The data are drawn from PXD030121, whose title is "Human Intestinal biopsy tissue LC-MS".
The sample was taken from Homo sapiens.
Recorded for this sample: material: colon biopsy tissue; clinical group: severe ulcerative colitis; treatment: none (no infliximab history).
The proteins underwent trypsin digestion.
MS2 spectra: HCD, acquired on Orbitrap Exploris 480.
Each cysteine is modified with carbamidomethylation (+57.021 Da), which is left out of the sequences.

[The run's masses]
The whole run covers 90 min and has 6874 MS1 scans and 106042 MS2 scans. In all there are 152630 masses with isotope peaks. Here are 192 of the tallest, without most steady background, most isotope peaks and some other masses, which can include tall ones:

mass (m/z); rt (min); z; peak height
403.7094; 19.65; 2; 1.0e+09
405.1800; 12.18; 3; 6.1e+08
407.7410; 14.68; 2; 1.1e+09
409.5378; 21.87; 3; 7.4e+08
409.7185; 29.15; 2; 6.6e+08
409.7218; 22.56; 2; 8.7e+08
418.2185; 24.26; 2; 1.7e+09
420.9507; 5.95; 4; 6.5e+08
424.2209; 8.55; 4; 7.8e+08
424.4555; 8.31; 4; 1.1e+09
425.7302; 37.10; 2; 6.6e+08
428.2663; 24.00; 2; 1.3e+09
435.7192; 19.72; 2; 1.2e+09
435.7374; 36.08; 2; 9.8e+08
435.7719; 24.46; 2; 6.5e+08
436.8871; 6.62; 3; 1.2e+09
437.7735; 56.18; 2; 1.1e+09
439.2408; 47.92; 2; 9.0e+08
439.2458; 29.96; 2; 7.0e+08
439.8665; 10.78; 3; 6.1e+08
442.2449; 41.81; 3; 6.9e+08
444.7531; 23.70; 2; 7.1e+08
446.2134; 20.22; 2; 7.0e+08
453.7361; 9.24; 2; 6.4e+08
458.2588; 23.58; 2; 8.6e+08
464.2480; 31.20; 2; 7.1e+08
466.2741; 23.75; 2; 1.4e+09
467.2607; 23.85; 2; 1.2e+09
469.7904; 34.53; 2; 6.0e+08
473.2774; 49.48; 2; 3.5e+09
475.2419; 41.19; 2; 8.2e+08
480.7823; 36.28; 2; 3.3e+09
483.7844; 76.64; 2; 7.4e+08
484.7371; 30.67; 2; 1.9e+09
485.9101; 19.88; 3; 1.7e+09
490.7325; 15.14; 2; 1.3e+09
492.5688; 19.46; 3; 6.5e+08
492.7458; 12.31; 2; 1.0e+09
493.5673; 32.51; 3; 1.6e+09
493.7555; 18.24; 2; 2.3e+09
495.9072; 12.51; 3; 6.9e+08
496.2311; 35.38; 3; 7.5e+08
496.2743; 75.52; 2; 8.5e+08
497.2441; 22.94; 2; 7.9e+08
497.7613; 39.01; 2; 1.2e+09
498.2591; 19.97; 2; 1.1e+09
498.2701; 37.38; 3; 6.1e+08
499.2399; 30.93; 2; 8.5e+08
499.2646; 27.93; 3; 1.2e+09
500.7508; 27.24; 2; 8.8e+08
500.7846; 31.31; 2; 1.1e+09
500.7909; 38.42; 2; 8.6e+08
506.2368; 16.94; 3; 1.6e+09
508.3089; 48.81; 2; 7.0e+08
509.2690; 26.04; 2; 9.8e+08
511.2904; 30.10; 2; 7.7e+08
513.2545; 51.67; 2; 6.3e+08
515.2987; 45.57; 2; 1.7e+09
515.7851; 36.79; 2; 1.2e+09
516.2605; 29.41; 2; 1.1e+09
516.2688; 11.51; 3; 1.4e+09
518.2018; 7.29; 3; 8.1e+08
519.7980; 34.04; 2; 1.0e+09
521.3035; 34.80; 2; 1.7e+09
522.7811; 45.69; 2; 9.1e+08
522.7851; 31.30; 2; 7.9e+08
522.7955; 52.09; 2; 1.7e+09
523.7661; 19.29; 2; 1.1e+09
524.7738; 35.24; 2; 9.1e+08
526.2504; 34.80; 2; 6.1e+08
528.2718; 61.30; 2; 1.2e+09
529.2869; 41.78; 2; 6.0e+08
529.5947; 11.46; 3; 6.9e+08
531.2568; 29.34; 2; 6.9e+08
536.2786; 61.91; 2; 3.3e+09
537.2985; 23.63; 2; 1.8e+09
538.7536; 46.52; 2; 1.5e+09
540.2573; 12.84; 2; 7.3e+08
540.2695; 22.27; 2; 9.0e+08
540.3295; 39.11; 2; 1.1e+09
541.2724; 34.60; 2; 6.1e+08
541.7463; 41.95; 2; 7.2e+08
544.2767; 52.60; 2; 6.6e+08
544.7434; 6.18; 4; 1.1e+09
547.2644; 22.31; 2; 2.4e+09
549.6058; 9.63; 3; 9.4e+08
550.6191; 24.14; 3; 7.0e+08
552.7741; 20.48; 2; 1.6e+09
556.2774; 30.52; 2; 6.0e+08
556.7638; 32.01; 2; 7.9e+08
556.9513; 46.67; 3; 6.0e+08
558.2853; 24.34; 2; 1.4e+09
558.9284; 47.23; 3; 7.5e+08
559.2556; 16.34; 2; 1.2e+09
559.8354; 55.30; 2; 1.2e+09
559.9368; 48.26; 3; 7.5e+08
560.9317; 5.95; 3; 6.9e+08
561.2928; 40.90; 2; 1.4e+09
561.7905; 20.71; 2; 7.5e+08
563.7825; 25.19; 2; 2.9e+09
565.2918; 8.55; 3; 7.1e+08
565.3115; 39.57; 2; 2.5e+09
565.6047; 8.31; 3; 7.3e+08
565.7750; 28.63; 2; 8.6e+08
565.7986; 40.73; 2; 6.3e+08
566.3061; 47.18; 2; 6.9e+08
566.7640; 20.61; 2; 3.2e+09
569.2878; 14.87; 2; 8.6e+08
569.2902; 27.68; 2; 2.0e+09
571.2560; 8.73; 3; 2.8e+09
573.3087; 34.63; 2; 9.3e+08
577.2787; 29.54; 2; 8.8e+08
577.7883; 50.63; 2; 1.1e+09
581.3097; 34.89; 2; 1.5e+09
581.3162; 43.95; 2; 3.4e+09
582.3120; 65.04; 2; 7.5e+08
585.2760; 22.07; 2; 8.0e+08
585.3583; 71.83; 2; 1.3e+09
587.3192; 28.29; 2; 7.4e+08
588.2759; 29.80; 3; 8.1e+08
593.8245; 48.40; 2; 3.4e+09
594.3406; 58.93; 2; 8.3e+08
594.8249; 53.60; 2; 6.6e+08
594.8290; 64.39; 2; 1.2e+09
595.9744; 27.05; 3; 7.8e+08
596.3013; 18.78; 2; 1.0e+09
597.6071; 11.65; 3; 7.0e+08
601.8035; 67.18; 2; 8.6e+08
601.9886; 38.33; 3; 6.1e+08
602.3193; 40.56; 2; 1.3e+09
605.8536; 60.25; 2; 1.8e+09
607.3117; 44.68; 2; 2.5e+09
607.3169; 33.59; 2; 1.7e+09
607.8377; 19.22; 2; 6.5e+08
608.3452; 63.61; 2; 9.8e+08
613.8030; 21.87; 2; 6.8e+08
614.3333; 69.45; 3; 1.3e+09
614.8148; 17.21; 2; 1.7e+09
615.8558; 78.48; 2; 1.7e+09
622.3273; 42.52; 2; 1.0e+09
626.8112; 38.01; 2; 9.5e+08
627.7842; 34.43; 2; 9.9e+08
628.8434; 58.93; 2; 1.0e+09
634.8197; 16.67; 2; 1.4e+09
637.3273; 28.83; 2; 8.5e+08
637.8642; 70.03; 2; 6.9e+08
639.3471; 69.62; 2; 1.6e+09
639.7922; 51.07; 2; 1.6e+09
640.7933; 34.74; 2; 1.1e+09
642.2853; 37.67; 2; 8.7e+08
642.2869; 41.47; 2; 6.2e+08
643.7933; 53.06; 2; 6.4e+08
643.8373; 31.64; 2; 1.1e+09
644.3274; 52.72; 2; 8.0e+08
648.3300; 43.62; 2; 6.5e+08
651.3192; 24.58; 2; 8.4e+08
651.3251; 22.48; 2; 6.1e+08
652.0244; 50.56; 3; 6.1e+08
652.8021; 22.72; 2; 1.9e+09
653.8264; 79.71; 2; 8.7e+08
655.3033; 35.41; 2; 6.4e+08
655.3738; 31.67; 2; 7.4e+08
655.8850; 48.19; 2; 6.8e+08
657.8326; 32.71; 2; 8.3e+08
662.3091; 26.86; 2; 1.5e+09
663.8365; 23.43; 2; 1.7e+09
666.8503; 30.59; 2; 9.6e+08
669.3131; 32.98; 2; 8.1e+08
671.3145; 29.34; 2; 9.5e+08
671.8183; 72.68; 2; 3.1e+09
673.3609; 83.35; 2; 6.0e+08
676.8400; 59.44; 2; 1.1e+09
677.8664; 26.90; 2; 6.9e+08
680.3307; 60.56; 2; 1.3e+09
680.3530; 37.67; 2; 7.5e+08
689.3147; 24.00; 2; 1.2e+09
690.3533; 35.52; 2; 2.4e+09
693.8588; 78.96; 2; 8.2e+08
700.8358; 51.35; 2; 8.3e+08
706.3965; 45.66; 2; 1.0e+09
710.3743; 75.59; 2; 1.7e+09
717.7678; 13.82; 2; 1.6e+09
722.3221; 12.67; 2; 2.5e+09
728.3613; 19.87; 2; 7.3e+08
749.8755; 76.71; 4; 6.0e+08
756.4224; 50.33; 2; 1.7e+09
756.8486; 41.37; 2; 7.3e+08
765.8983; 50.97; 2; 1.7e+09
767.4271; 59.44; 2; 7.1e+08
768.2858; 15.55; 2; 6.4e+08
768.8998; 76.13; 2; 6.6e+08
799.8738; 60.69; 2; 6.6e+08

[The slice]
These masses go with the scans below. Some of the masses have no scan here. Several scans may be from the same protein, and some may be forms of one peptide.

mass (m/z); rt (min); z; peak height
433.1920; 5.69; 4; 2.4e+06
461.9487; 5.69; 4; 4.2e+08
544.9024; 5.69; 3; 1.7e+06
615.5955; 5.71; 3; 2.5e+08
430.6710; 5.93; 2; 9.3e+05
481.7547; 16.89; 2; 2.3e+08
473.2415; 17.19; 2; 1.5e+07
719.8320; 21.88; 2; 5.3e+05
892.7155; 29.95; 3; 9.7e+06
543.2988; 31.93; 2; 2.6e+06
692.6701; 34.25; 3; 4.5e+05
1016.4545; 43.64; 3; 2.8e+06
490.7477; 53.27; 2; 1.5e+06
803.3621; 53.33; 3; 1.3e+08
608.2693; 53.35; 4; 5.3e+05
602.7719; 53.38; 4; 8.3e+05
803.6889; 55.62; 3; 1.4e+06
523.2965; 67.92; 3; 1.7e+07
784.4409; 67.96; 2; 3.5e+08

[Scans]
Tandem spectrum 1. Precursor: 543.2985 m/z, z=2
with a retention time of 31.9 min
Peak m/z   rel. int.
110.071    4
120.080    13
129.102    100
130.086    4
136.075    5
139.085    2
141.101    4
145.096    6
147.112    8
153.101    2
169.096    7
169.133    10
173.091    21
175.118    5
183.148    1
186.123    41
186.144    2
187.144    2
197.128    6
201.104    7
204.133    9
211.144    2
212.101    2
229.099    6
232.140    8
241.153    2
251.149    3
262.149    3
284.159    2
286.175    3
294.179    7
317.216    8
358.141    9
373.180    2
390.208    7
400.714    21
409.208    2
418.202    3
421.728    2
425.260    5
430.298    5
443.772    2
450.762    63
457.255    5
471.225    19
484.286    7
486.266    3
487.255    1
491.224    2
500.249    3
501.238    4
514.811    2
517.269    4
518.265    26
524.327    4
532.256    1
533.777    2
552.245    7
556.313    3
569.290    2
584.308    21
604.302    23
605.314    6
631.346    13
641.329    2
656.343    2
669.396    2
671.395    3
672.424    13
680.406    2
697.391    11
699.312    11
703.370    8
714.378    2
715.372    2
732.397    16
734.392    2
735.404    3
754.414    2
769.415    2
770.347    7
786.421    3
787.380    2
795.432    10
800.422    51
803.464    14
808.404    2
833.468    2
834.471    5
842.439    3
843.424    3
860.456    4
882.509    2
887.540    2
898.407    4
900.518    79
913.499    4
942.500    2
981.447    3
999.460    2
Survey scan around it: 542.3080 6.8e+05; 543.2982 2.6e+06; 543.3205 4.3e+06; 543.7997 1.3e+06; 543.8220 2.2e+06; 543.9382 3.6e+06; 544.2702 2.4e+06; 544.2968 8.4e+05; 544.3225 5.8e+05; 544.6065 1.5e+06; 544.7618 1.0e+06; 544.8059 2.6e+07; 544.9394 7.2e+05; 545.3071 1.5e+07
Peak labels: y1 = 175.118 | y2 = 232.140 | y4 = 418.202 | y5 = 517.269 | y6 = 604.302 | y7 = 703.370 | y8 = 800.422 | y8²⁺ = 400.714 | y9 = 913.499 | y9²⁺ = 457.255 | b2 = 173.091 | b3 = 286.175 | y5-NH3 = 500.249 | a2 = 145.096
Putative peptide: TALPVSVADGR - firm
Protein: IgGFc-binding protein (FCGBP, Q9Y6R7)

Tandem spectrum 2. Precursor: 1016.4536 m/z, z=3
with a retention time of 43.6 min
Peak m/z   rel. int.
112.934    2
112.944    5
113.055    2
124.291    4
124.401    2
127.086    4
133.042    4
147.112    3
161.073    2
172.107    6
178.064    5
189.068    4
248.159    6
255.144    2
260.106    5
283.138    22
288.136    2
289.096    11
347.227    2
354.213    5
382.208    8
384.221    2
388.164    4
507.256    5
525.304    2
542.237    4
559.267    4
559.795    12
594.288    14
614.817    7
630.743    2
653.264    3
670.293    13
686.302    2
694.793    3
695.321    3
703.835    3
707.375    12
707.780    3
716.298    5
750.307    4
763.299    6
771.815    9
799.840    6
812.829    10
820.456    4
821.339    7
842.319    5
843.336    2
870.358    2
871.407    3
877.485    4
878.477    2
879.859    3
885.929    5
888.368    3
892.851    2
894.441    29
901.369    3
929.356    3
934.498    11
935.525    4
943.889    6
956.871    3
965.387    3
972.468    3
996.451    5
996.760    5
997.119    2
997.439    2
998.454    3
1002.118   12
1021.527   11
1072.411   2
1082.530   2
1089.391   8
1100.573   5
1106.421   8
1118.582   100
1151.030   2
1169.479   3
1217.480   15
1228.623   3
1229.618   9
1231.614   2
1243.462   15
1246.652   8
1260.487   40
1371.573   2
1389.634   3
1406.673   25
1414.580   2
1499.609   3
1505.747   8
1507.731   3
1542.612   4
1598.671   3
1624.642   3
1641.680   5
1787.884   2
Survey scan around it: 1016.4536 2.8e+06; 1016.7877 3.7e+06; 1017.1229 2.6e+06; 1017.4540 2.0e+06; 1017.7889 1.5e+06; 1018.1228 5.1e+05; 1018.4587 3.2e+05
Peak labels: y1 = 147.112 | y2 = 248.159 | y3 = 347.227 | y4 = 507.256 | y5 = 594.288 | y6 = 707.375 | y7 = 820.456 | y8 = 877.485 | y9 = 934.498 | y10 = 1021.527 | y11 = 1118.582 | y11²⁺ = 559.795 | y12 = 1246.652 | y13 = 1406.673 | y13²⁺ = 703.835 | y14 = 1505.747 | y17 = 1787.884 | y17²⁺ = 894.441 | b2 = 189.068 | b3 = 288.136 | b7 = 842.319 | b8 = 929.356 | b9 = 1089.391 | b10 = 1260.487 | b10²⁺ = 630.743 | b12 = 1414.580 | b12²⁺ = 707.780 | b13 = 1542.612 | b13²⁺ = 771.815 | b14 = 1641.680 | b14²⁺ = 821.339 | b15²⁺ = 901.369 | b16²⁺ = 965.387 | y11-H2O = 1100.573 | y12-H2O = 1228.623 | y12-NH3 = 1229.618 | y12-H2O²⁺ = 614.817 | y13-NH3 = 1389.634 | y13-NH3²⁺ = 695.321 | y17-NH3²⁺ = 885.929 | b10-NH3 = 1243.462 | b13-NH3²⁺ = 763.299 | b14-NH3 = 1624.642 | b14-NH3²⁺ = 812.829 | b15-NH3²⁺ = 892.851 | b16-NH3²⁺ = 956.871 | a2 = 161.073 | internal-VC = 260.106 | internal-PGQ = 283.138 | internal-CQ = 289.096 | internal-PGQV = 382.208 | internal-VCQ = 388.164 | internal-PSGGIL = 525.304 | internal-PGQVC = 542.237 | internal-PGQVCQ = 670.293 | immonium C(cam) = 133.042
Putative peptide: GMVCQEHSCK[+43.0058]PGQVCQPSGGILSCVTK - good
Protein: IgGFc-binding protein (FCGBP, Q9Y6R7)

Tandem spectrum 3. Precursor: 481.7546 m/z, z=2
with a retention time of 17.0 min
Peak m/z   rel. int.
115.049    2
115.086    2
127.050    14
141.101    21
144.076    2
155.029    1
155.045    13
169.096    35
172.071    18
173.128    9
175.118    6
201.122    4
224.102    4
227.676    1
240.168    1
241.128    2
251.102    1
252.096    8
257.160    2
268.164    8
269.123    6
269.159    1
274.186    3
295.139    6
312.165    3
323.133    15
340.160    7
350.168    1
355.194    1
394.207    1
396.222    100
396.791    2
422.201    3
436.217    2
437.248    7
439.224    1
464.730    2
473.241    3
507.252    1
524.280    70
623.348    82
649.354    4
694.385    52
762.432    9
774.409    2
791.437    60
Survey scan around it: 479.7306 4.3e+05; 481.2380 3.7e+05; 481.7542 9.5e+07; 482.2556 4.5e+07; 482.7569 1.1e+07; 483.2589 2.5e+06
Peak labels: y1 = 175.118 | y2 = 274.186 | y3 = 437.248 | y4 = 524.280 | y5 = 623.348 | y6 = 694.385 | y7 = 791.437 | y7²⁺ = 396.222 | b2 = 172.071 | b3 = 269.123 | b4 = 340.160 | b5 = 439.224 | y2-NH3 = 257.160 | y4-NH3 = 507.252 | y7-NH3 = 774.409 | b2-NH3 = 155.045 | b3-NH3 = 252.096 | b4-NH3 = 323.133 | b5-NH3 = 422.201 | a2 = 144.076 | a3 = 241.128 | a4 = 312.165 | precursor-NH3²⁺ = 473.241 | internal-PA-CO = 141.101 | internal-PA = 169.096 | internal-SY = 251.102 | internal-PAV = 268.164 | internal-VSY = 350.168 | internal-PAVS = 355.194
Putative peptide: GNPAVSYVR - firm
Protein: IgGFc-binding protein (FCGBP, Q9Y6R7)

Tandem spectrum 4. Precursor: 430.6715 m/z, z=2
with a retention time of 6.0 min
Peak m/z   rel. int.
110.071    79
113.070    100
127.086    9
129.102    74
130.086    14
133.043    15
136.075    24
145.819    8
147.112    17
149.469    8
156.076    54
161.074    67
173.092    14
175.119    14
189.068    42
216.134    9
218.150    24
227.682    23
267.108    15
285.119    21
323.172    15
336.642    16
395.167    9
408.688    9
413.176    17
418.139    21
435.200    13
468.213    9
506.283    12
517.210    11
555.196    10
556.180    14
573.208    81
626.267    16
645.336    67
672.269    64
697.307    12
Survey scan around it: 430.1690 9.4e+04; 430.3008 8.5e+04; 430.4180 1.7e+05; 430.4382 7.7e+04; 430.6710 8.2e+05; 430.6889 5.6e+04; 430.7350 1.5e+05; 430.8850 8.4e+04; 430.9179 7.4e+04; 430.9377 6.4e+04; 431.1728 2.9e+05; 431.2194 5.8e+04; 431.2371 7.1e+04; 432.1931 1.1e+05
Peak labels: y1 = 156.076 | y2 = 285.119 | y3 = 413.176 | y4 = 573.208 | y5 = 672.269 | y5²⁺ = 336.642 | b2 = 189.068 | y2-H2O = 267.108 | y3-H2O = 395.167 | y4-H2O = 555.196 | y4-NH3 = 556.180 | a2 = 161.074 | internal-CQE = 418.139 | immonium H = 110.071 | immonium C(cam) = 133.043
Putative peptide: GMVCQEH - firm
Protein: IgGFc-binding protein (FCGBP, Q9Y6R7)

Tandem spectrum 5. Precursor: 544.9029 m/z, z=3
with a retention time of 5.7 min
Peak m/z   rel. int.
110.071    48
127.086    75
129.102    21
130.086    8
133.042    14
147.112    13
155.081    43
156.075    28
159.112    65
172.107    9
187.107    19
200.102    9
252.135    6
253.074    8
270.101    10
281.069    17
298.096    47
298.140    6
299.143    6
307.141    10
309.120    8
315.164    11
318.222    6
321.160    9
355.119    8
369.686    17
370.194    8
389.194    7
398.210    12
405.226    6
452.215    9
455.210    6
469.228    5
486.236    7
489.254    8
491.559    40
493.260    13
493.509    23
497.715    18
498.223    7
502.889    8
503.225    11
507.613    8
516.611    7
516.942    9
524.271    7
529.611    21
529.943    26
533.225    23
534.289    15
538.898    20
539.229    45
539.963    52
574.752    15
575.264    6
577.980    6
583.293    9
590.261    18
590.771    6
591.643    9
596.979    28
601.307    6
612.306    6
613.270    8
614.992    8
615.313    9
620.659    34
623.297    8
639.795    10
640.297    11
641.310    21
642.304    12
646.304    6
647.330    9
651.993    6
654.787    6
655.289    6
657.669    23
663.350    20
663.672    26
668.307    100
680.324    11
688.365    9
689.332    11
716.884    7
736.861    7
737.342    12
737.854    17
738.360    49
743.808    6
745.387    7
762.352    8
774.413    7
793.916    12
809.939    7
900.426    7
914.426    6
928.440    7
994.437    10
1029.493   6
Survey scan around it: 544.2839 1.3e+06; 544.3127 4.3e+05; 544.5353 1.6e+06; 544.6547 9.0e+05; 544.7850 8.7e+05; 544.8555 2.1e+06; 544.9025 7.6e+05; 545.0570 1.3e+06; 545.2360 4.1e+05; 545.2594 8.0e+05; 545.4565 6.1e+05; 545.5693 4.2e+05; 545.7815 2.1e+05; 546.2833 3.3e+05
Peak labels: y1 = 147.112 | y2 = 307.141 | y6 = 762.352 | y9²⁺ = 590.261 | y10²⁺ = 639.795 | y11²⁺ = 668.307 | y12³⁺ = 491.559 | b2 = 298.096 | b3 = 355.119 | b10²⁺ = 613.270 | b12²⁺ = 743.808 | y1-H2O = 129.102 | y1-NH3 = 130.086 | y7-H2O = 900.426 | b11-H2O²⁺ = 654.787 | a1 = 133.042 | a2 = 270.101 | precursor-H2O³⁺ = 538.898 | precursor-NH3³⁺ = 539.229 | immonium H = 110.071 | y10²⁺ isotope = 640.297 | b11-H2O²⁺ isotope = 655.289
Putative peptide: CHGVTCRPQETCK - firm
Protein: IgGFc-binding protein (FCGBP, Q9Y6R7)

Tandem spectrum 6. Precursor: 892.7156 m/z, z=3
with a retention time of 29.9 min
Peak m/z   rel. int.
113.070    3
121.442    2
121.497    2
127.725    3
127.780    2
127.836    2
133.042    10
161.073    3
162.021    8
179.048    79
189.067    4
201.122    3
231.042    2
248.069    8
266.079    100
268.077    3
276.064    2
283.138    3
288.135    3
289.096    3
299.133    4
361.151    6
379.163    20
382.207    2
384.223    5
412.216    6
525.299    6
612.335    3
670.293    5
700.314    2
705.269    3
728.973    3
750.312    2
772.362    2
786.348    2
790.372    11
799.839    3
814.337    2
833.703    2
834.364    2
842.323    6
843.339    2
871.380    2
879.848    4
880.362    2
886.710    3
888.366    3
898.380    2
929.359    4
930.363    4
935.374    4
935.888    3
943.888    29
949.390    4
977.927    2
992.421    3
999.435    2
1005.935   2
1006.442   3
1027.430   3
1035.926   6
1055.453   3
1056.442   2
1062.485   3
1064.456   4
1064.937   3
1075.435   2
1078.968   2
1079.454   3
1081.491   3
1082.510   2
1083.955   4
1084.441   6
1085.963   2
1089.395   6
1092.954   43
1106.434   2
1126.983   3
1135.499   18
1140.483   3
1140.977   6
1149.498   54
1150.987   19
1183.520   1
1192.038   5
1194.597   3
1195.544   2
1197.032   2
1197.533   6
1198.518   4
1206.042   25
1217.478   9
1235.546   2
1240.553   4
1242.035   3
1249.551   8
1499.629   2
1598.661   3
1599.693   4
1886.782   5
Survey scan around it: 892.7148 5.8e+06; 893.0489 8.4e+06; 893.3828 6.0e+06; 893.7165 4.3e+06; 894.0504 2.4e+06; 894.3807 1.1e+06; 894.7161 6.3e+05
Compared with scan 2, this peptide measures about 371.21 Da lighter. Shared peaks include that scan's b2, b3, b7, b8 and b9.
Peak labels: y1 = 179.048 | y2 = 266.079 | y3 = 379.163 | y8 = 790.372 | b2 = 189.067 | b3 = 288.135 | b6 = 705.269 | b7 = 842.323 | b8 = 929.359 | b9 = 1089.395 | b10 = 1217.478 | b13 = 1499.629 | b13²⁺ = 750.312 | b14 = 1598.661 | b14²⁺ = 799.839 | b15²⁺ = 879.848 | b16 = 1886.782 | b16²⁺ = 943.888 | b17²⁺ = 992.421 | b18²⁺ = 1035.926 | b19²⁺ = 1064.456 | b20²⁺ = 1092.954 | b21²⁺ = 1149.498 | b22²⁺ = 1206.042 | b23²⁺ = 1249.551 | y2-H2O = 248.069 | y3-H2O = 361.151 | y8-H2O = 772.362 | y18-NH3²⁺ = 977.927 | y22-H2O²⁺ = 1235.546 | b16-NH3²⁺ = 935.374 | b18-NH3²⁺ = 1027.430 | b19-H2O²⁺ = 1055.453 | b20-H2O²⁺ = 1083.955 | b20-NH3²⁺ = 1084.441 | b21-H2O²⁺ = 1140.483 | b21-NH3²⁺ = 1140.977 | b22-H2O²⁺ = 1197.032 | b22-NH3²⁺ = 1197.533 | b23-H2O²⁺ = 1240.553 | a2 = 161.073 | precursor-H2O³⁺ = 886.710 | internal-LS = 201.122 | internal-PGQ = 283.138 | internal-CQ = 289.096 | internal-PSGG = 299.133 | internal-PGQV = 382.207 | internal-PSGGI = 412.216 | internal-PSGGIL = 525.299 | internal-PGQVCQ = 670.293 | immonium C(cam) = 133.042 | b8 isotope = 930.363
Putative peptide: GMVCQEHSCKPGQVCQPSGGILSC - firm
Protein: IgGFc-binding protein (FCGBP, Q9Y6R7)

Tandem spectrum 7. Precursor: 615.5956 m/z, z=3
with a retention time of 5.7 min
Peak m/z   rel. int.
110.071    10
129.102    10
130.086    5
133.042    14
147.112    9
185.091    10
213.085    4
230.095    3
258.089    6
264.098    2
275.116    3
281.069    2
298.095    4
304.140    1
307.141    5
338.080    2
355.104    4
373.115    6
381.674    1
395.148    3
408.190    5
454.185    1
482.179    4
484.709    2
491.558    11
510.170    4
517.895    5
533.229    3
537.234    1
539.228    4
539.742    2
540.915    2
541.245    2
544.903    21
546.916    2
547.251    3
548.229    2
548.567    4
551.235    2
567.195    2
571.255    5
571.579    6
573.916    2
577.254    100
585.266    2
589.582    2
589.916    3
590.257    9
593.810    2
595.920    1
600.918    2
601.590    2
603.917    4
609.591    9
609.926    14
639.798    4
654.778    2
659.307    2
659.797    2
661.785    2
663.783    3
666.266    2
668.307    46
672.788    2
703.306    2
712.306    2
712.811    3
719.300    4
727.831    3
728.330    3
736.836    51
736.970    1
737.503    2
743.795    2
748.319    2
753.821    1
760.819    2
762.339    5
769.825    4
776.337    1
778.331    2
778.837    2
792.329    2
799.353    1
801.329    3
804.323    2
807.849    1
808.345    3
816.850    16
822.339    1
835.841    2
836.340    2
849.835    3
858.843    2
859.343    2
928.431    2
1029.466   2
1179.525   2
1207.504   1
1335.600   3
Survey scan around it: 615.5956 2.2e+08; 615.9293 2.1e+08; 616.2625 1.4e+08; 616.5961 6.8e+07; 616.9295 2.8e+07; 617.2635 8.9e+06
Against scan 5, the neutral mass is about 212.08 Da heavier. The two peak together, so the shorter may have broken off the longer in the ion source. Recurring here: scan 5's y1, y2, y6, y9²⁺, y10²⁺, y11²⁺ and y12³⁺. Moved by the same mass, divided by the ion's charge: scan 5's b2 to 510.170 (b4 here), b3 to 567.195 (b5 here), b10²⁺ to 719.300 (b12²⁺ here), b12²⁺ to 849.835 (b14²⁺ here).
Peak labels: y1 = 147.112 | y2 = 307.141 | y3 = 408.190 | y4 = 537.234 | y6 = 762.339 | y6²⁺ = 381.674 | y8²⁺ = 539.742 | y9 = 1179.525 | y9²⁺ = 590.257 | y10²⁺ = 639.798 | y11 = 1335.600 | y11²⁺ = 668.307 | y12²⁺ = 736.836 | y12³⁺ = 491.558 | y13²⁺ = 816.850 | y13³⁺ = 544.903 | y14³⁺ = 577.254 | b2 = 213.085 | b3 = 373.115 | b4 = 510.170 | b5 = 567.195 | b6 = 666.266 | b11²⁺ = 654.778 | b12²⁺ = 719.300 | b13²⁺ = 769.825 | b14²⁺ = 849.835 | y1-H2O = 129.102 | y1-NH3 = 130.086 | y11-H2O²⁺ = 659.307 | y11-NH3²⁺ = 659.797 | y12-H2O²⁺ = 727.831 | y12-NH3²⁺ = 728.330 | y13-H2O²⁺ = 807.849 | y13-NH3²⁺ = 808.345 | b3-H2O = 355.104 | b13-H2O²⁺ = 760.819 | a2 = 185.091 | a4 = 482.179 | precursor-H2O³⁺ = 609.591 | precursor-NH3³⁺ = 609.926 | internal-PC-CO = 230.095 | internal-PC = 258.089 | internal-CH = 298.095 | internal-PCH = 395.148 | internal-CHGV = 454.185 | internal-PCHGV = 551.235 | immonium H = 110.071 | immonium C(cam) = 133.042
Putative peptide: DPCHGVTCRPQETCK - firm
Protein: IgGFc-binding protein (FCGBP, Q9Y6R7)

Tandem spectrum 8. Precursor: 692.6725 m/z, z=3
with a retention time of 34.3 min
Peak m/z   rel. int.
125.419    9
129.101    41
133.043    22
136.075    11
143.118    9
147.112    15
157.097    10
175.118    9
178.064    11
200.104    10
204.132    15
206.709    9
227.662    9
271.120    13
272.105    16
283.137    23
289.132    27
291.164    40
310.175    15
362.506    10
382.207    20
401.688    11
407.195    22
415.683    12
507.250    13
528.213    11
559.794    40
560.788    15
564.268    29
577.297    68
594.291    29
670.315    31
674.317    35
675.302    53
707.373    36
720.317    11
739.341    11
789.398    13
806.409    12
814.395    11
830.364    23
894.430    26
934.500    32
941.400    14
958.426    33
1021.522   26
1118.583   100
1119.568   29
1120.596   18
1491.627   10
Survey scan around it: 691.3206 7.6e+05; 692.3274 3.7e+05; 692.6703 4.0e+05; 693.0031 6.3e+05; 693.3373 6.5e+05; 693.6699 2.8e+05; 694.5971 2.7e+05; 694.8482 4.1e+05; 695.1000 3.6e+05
Relative to scan 2, this peptide measures about 971.34 Da lighter. Shared peaks include that scan's y4, y5, y6, y9, y10, y11, y11²⁺ and y17²⁺.
Peak labels: y1 = 147.112 | y4 = 507.250 | y5 = 594.291 | y6 = 707.373 | y9 = 934.500 | y10 = 1021.522 | y11 = 1118.583 | y11²⁺ = 559.794 | y17²⁺ = 894.430 | b2 = 289.132 | b7 = 830.364 | b7²⁺ = 415.683 | b8 = 958.426 | y1-H2O = 129.101 | b2-H2O = 271.120 | b2-NH3 = 272.105 | b8-NH3 = 941.400 | a1 = 133.043 | internal-PGQ = 283.137 | internal-PGQV = 382.207
Putative peptide: CKPGQVCQPSGGILSCVTK - firm
Protein: IgGFc-binding protein (FCGBP, Q9Y6R7)

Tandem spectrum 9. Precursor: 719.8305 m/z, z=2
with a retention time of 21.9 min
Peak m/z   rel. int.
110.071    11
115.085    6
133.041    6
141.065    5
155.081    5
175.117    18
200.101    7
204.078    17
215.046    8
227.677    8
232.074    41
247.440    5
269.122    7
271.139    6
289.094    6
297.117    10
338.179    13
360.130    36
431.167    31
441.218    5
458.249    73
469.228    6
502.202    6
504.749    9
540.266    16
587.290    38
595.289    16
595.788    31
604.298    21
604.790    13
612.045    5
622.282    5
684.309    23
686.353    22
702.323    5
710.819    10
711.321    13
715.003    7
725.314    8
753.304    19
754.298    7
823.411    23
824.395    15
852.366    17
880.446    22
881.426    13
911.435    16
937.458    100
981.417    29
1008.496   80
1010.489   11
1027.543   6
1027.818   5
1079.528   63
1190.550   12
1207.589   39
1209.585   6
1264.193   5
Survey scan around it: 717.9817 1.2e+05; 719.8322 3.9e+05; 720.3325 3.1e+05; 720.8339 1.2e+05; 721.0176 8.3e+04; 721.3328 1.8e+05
Peak labels: y1 = 175.117 | y3 = 458.249 | y4 = 587.290 | y5 = 686.353 | y6 = 823.411 | y7 = 880.446 | y8 = 937.458 | y8²⁺ = 469.228 | y9 = 1008.496 | y9²⁺ = 504.749 | y10 = 1079.528 | y10²⁺ = 540.266 | y11 = 1207.589 | y11²⁺ = 604.298 | y12²⁺ = 684.309 | b2 = 232.074 | b3 = 360.130 | b4 = 431.167 | b5 = 502.202 | b8 = 753.304 | b9 = 852.366 | b10 = 981.417 | y3-NH3 = 441.218 | y11-NH3 = 1190.550 | y11-H2O²⁺ = 595.289 | y11-NH3²⁺ = 595.788 | a2 = 204.078 | precursor-H2O²⁺ = 710.819 | precursor-NH3²⁺ = 711.321 | internal-QA = 200.101 | internal-QAA = 271.139 | internal-CQ = 289.094 | immonium H = 110.071 | immonium C(cam) = 133.041
Putative peptide: ACQAAGGHVEPWR - firm
Protein: IgGFc-binding protein (FCGBP, Q9Y6R7)

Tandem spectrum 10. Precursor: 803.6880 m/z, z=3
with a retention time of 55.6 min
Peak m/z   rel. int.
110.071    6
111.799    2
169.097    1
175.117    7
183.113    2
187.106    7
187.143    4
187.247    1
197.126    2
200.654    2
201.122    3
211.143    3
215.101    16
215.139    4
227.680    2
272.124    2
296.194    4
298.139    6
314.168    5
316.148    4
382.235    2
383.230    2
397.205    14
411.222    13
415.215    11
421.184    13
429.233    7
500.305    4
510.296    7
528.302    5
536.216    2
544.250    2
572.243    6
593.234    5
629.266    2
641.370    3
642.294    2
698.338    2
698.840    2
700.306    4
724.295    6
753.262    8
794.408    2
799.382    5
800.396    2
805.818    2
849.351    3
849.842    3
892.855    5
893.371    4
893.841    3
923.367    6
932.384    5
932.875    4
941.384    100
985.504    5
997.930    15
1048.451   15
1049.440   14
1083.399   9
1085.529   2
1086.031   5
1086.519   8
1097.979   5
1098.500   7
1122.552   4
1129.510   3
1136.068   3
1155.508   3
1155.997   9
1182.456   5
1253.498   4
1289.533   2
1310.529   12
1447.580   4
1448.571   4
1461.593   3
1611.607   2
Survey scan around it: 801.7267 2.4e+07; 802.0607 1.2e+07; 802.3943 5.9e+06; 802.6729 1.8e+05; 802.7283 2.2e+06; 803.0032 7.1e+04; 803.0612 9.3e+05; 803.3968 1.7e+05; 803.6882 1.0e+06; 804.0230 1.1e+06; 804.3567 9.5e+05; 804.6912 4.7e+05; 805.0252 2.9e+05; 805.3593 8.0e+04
Peak labels: y1 = 175.117 | y3 = 421.184 | y4 = 536.216 | y5 = 593.234 | y6 = 753.262 | y8 = 923.367 | y9 = 1083.399 | y10 = 1182.456 | y11 = 1253.498 | y12 = 1310.529 | y13 = 1447.580 | y13²⁺ = 724.295 | y14²⁺ = 805.818 | y15²⁺ = 849.351 | y16²⁺ = 892.855 | y17²⁺ = 941.384 | y18²⁺ = 997.930 | y19²⁺ = 1048.451 | y20²⁺ = 1097.979 | y21²⁺ = 1155.508 | b2 = 215.101 | b3 = 314.168 | b4 = 415.215 | b5 = 528.302 | y17-H2O²⁺ = 932.384 | y17-NH3²⁺ = 932.875 | b4-H2O = 397.205 | b5-H2O = 510.296 | a2 = 187.106 | a5 = 500.305 | internal-VT-H2O = 183.113 | internal-TL-CO = 187.143 | internal-TL-H2O = 197.126 | internal-VT = 201.122 | internal-LP = 211.143 | internal-TL = 215.139 | internal-PSS = 272.124 | internal-DVT-H2O = 298.139 | internal-DVT = 316.148 | internal-DVTL = 429.233 | internal-PSSYH = 572.243 | internal-PSSYHG = 629.266 | immonium H = 110.071 | y13 isotope = 1448.571
Putative peptide: VDVTLPSSYHGAVCGLCGN[+0.9840]MDR - firm
Protein: IgGFc-binding protein (FCGBP, Q9Y6R7)

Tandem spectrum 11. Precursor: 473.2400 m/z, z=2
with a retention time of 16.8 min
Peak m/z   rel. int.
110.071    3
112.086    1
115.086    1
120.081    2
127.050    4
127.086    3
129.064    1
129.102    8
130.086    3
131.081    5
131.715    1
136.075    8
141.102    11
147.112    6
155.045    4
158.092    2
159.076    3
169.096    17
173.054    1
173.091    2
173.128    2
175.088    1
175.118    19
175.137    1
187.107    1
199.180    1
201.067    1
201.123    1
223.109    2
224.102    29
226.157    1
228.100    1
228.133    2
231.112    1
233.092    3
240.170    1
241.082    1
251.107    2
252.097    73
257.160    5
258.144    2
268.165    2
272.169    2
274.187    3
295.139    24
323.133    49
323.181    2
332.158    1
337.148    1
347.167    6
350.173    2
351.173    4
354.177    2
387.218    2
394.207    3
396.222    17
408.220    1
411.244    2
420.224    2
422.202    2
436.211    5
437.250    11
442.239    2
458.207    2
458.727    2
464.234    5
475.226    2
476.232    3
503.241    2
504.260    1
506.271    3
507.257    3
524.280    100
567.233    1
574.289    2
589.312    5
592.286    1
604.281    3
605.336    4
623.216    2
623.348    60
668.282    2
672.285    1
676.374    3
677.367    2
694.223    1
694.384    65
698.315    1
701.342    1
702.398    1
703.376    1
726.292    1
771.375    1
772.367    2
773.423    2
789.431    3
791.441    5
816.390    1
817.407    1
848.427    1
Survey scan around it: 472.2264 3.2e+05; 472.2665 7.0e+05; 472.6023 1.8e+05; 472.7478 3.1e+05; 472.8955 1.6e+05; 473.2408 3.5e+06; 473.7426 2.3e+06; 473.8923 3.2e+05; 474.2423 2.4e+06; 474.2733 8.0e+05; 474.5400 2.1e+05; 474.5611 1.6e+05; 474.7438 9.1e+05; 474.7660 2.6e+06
Compared with scan 3, this peptide measures about 17.03 Da lighter. The peaks in common include scan 3's y1, y2, y3, y4, y5, y6, y7 and y7²⁺. Moved by the same mass: scan 3's b2 to 155.045, b3 to 252.097, b4 to 323.133, b5 to 422.202.
Peak labels: y1 = 175.118 | y2 = 274.187 | y3 = 437.250 | y4 = 524.280 | y5 = 623.348 | y6 = 694.384 | y7 = 791.441 | y7²⁺ = 396.222 | b2 = 155.045 | b3 = 252.097 | b4 = 323.133 | b5 = 422.202 | y1-NH3 = 158.092 | y2-NH3 = 257.160 | y3-NH3 = 420.224 | y4-H2O = 506.271 | y4-NH3 = 507.257 | y5-H2O = 605.336 | y6-H2O = 676.374 | y7-H2O = 773.423 | y7-H2O²⁺ = 387.218 | a2 = 127.050 | a3 = 224.102 | a4 = 295.139 | a5 = 394.207 | precursor-H2O²⁺ = 464.234 | internal-PA-CO = 141.102 | internal-PA = 169.096 | internal-VS = 187.107 | internal-AVS = 258.144 | internal-PAV = 268.165 | immonium R-NH3 = 112.086 | immonium Y = 136.075
Putative peptide: GN[-17.0265]PAVSYVR - fair
Protein: IgGFc-binding protein (FCGBP, Q9Y6R7), if the peptide is right

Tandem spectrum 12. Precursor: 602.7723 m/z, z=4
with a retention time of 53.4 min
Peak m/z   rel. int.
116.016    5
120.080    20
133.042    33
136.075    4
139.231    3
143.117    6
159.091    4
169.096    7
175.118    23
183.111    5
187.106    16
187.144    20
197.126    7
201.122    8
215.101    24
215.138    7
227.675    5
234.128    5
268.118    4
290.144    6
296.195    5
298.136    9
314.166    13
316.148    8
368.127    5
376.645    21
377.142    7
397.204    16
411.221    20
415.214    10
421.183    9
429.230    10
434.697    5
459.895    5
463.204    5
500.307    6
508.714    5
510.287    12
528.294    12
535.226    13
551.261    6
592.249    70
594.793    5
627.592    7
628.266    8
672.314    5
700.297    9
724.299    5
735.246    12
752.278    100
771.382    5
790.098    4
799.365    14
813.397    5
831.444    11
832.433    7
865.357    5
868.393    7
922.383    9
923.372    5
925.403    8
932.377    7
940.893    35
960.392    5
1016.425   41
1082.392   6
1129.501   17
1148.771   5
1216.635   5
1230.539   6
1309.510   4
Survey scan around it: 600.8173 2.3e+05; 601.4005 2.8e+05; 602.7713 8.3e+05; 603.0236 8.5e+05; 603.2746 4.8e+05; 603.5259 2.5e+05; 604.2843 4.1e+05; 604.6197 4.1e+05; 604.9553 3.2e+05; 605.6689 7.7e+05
Compared with scan 10, the neutral mass is about 0.98 Da lighter. Recurring here: that scan's b2, b3, b4, b5, y1 and y3. Shifted by that mass, divided by the ion's charge: that scan's y4 to 535.226, y5 to 592.249, y6 to 752.278, y8 to 922.383, y17²⁺ to 940.893.
Peak labels: y1 = 175.118 | y2 = 290.144 | y3 = 421.183 | y4 = 535.226 | y4²⁺ = 268.118 | y5 = 592.249 | y6 = 752.278 | y6²⁺ = 376.645 | y7 = 865.357 | y8 = 922.383 | y9 = 1082.392 | y12 = 1309.510 | y17²⁺ = 940.893 | y17³⁺ = 627.592 | b2 = 215.101 | b3 = 314.166 | b4 = 415.214 | b5 = 528.294 | y6-NH3 = 735.246 | y6-NH3²⁺ = 368.127 | y17-NH3²⁺ = 932.377 | b4-H2O = 397.204 | b5-H2O = 510.287 | a2 = 187.106 | a5 = 500.307 | internal-VT-H2O = 183.111 | internal-TL-CO = 187.144 | internal-TL-H2O = 197.126 | internal-VT = 201.122 | internal-TL = 215.138 | internal-DVT-H2O = 298.136 | internal-DVT = 316.148 | internal-DVTL = 429.230 | immonium C(cam) = 133.042 | immonium Y = 136.075
Putative peptide: VDVTLPSSYHGAVCGLCGNMDR - firm
Protein: IgGFc-binding protein (FCGBP, Q9Y6R7)

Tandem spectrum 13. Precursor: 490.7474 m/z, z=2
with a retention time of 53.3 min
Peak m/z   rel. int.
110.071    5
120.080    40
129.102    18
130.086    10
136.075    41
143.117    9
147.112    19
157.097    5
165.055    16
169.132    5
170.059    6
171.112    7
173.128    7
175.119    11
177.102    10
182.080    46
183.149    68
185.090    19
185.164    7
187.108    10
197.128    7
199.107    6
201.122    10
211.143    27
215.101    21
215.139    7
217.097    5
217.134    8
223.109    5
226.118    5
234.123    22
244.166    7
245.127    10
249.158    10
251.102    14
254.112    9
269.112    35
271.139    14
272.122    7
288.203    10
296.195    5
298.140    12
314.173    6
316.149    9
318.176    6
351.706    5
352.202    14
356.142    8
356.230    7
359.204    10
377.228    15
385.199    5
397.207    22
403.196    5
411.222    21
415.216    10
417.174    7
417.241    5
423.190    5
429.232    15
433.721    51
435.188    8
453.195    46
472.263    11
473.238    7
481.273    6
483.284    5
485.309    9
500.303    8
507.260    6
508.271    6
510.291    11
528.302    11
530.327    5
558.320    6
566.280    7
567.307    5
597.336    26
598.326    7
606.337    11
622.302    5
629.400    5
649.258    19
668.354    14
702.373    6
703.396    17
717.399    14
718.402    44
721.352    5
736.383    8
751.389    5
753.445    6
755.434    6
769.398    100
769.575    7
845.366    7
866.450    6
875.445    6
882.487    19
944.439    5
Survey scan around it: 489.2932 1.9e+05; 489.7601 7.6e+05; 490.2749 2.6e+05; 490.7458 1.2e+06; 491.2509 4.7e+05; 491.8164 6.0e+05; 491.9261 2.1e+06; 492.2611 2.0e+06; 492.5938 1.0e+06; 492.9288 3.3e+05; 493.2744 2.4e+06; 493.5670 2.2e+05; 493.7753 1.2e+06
Against scan 12, this peptide measures about 1427.58 Da lighter. Shared peaks include scan 12's b2, b3, b4 and b5.
Peak labels: y1 = 182.080 | y2 = 269.112 | y3 = 356.142 | y4 = 453.195 | y5 = 566.280 | b2 = 215.101 | b3 = 314.173 | b4 = 415.216 | b5 = 528.302 | y2-H2O = 251.102 | y4-H2O = 435.188 | b4-H2O = 397.207 | b5-H2O = 510.291 | a2 = 187.108 | a5 = 500.303 | internal-PSS-H2O = 254.112 | internal-PSS = 272.122 | internal-DVT-H2O = 298.140 | internal-DVT = 316.149 | internal-DVTL = 429.232 | immonium Y = 136.075
Putative peptide: VDVTLPSSY - firm
Protein: IgGFc-binding protein (FCGBP, Q9Y6R7)

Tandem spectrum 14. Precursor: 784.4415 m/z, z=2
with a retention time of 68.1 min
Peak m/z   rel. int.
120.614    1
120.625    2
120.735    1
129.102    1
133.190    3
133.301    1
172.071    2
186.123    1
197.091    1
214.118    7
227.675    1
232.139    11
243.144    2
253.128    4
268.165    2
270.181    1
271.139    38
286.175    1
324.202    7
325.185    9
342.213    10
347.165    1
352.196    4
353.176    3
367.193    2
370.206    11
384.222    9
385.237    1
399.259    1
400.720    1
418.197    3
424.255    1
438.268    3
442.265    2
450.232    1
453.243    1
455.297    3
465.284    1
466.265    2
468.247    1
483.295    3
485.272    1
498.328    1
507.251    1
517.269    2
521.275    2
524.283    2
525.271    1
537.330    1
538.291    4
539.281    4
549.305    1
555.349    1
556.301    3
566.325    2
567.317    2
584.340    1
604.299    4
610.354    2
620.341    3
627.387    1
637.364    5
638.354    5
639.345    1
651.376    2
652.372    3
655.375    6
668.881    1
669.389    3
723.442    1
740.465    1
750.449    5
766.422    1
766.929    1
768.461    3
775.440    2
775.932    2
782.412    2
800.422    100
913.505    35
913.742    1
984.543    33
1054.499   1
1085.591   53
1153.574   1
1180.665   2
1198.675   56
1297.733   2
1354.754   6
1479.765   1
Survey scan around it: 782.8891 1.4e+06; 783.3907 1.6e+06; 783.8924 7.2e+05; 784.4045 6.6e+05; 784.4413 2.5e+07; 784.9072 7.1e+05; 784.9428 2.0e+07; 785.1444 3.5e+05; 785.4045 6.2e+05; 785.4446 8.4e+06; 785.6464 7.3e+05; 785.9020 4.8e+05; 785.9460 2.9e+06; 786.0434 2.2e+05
Against scan 1, this peptide measures about 482.29 Da heavier. The peaks in common include that scan's y2, y4, y5, y6, y8, y8²⁺ and y9. Shifted by that mass: scan 1's b2 to 655.375 (b7 here), b3 to 768.461 (b8 here).
Peak labels: y2 = 232.139 | y3 = 347.165 | y4 = 418.197 | y5 = 517.269 | y6 = 604.299 | y8 = 800.422 | y8²⁺ = 400.720 | y9 = 913.505 | y10 = 984.543 | y11 = 1085.591 | y12 = 1198.675 | y13 = 1297.733 | y14 = 1354.754 | b2 = 214.118 | b3 = 271.139 | b4 = 370.206 | b5 = 483.295 | b6 = 584.340 | b7 = 655.375 | b8 = 768.461 | y8-H2O = 782.412 | y12-H2O = 1180.665 | y14-H2O²⁺ = 668.881 | b2-NH3 = 197.091 | b3-H2O = 253.128 | b4-H2O = 352.196 | b4-NH3 = 353.176 | b5-H2O = 465.284 | b5-NH3 = 466.265 | b6-H2O = 566.325 | b6-NH3 = 567.317 | b7-H2O = 637.364 | b7-NH3 = 638.354 | b8-H2O = 750.449 | a2 = 186.123 | a3 = 243.144 | a4 = 342.213 | a5 = 455.297 | a8 = 740.465 | precursor-H2O²⁺ = 775.440 | precursor-NH3²⁺ = 775.932 | internal-NG = 172.071 | internal-LTA-H2O = 268.165 | internal-GVL = 270.181 | internal-LTA = 286.175 | internal-NGVL = 384.222 | internal-LTAL = 399.259
Putative peptide: VNGVLTALPVSVADGR - firm
Protein: IgGFc-binding protein (FCGBP, Q9Y6R7)

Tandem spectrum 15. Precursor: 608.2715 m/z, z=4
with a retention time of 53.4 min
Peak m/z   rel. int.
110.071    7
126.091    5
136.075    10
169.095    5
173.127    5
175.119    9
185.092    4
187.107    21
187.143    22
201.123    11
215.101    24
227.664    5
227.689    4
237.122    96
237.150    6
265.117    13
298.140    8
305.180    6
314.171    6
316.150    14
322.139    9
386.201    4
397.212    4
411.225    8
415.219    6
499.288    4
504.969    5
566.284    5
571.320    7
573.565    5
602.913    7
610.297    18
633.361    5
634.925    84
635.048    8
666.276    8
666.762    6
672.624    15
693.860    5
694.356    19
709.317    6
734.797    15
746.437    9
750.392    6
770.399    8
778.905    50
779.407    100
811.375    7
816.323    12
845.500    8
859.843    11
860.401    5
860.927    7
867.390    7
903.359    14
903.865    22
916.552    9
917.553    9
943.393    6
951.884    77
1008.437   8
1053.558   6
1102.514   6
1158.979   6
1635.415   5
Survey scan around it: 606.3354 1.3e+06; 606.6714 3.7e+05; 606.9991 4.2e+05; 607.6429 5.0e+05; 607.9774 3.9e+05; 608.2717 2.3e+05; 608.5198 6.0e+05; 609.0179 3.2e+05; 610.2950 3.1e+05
Peak labels: y1 = 175.119 | y12²⁺ = 666.276 | y13²⁺ = 734.797 | y14²⁺ = 816.323 | y15²⁺ = 859.843 | y15³⁺ = 573.565 | y16²⁺ = 903.359 | y17²⁺ = 951.884 | y17³⁺ = 634.925 | y18²⁺ = 1008.437 | y18³⁺ = 672.624 | b2 = 215.101 | b3 = 314.171 | b4 = 415.219 | b4-H2O = 397.212 | a2 = 187.107 | internal-DVT-H2O = 298.140 | internal-DVT = 316.150 | immonium H = 110.071 | immonium Y = 136.075 | y16²⁺ isotope = 903.865
Putative peptide: VDVTLPSSYHGAVCGLCGNMDR with a sodium ion in place of a proton (+21.982 Da); the site is not settled - tentative
Protein: IgGFc-binding protein (FCGBP, Q9Y6R7), if the peptide is right

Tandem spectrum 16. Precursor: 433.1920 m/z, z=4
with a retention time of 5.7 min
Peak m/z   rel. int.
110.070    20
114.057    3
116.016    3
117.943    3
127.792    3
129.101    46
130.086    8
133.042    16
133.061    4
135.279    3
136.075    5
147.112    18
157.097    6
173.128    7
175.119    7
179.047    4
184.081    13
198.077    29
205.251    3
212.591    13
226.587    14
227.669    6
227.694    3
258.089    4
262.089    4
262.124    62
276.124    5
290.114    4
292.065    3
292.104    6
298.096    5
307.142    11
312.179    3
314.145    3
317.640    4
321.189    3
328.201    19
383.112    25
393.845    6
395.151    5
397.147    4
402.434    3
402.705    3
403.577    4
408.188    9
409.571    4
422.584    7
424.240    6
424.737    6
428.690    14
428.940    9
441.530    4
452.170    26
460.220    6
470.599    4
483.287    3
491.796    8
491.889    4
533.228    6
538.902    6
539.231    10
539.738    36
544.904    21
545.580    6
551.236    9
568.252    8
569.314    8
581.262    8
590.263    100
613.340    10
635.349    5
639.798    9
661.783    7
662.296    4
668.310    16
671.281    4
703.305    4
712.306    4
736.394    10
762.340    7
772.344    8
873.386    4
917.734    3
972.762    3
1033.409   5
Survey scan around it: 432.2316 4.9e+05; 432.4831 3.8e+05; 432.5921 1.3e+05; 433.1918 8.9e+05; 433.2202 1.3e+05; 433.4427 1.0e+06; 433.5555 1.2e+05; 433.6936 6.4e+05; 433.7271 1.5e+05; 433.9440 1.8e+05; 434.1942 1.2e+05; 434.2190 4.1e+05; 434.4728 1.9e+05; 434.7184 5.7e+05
Relative to scan 5, the neutral mass is about 97.05 Da heavier. The two peak together, so the shorter may have broken off the longer in the ion source. The peaks in common include that scan's y1, y2, y6, y9²⁺, y10²⁺ and y11²⁺. Moved by the same mass, divided by the ion's charge: scan 5's b2 to 395.151 (b3 here), b3 to 452.170 (b4 here), b10²⁺ to 661.783 (b11²⁺ here).
Peak labels: y1 = 147.112 | y2 = 307.142 | y3 = 408.188 | y6 = 762.340 | y8²⁺ = 539.738 | y9²⁺ = 590.263 | y9³⁺ = 393.845 | y10²⁺ = 639.798 | y11²⁺ = 668.310 | y13³⁺ = 544.904 | b2 = 258.089 | b3 = 395.151 | b3²⁺ = 198.077 | b4 = 452.170 | b4²⁺ = 226.587 | b5 = 551.236 | b5²⁺ = 276.124 | b11²⁺ = 661.783 | b11³⁺ = 441.530 | b12²⁺ = 712.306 | y1-H2O = 129.101 | y1-NH3 = 130.086 | y2-NH3 = 290.114 | y9-H2O²⁺ = 581.262 | b5-H2O = 533.228 | b6-H2O²⁺ = 317.640 | b12-H2O²⁺ = 703.305 | precursor-H2O⁴⁺ = 428.690 | precursor-NH3⁴⁺ = 428.940 | internal-GV = 157.097 | internal-CH = 298.096 | immonium H = 110.070 | immonium C(cam) = 133.042
Putative peptide: PCHGVTCRPQETCK - firm
Protein: IgGFc-binding protein (FCGBP, Q9Y6R7)

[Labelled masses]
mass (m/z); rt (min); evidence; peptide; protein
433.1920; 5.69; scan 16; PCHGVTCRPQETCK; FCGBP
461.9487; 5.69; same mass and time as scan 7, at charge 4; DPCHGVTCRPQETCK; FCGBP
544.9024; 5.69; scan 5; CHGVTCRPQETCK; FCGBP
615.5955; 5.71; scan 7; DPCHGVTCRPQETCK; FCGBP
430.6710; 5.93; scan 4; GMVCQEH; FCGBP
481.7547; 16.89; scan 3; GNPAVSYVR; FCGBP
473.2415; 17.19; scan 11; GN[-17.0265]PAVSYVR (uncertain); FCGBP, if the peptide is right
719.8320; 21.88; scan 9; ACQAAGGHVEPWR; FCGBP
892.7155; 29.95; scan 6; GMVCQEHSCKPGQVCQPSGGILSC; FCGBP
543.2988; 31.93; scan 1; TALPVSVADGR; FCGBP
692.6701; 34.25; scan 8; CKPGQVCQPSGGILSCVTK; FCGBP
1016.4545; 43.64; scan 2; GMVCQEHSCK[+43.0058]PGQVCQPSGGILSCVTK; FCGBP
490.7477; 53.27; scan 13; VDVTLPSSY; FCGBP
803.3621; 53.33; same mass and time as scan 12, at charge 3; VDVTLPSSYHGAVCGLCGNMDR; FCGBP
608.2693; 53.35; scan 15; VDVTLPSSYHGAVCGLCGNMDR + a sodium ion in place of a proton (+21.982 Da) (site open) (only a guess); FCGBP, if the peptide is right
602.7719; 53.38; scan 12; VDVTLPSSYHGAVCGLCGNMDR; FCGBP
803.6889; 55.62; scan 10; VDVTLPSSYHGAVCGLCGN[+0.9840]MDR; FCGBP
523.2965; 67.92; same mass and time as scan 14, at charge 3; VNGVLTALPVSVADGR; FCGBP
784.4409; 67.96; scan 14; VNGVLTALPVSVADGR; FCGBP

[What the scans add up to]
- Scans 1, 2, 3, 4, 5, 6, 7, 8, 9, 10, 12, 13, 14 and 16: 13 peptides of IgGFc-binding protein (FCGBP, Q9Y6R7). These scans cover residues 1511-1523, 1616-1657, 1725-1733, 1756-1771 and 1799-1820 of its 5405 residues. Scans 11 and 15 may belong here too.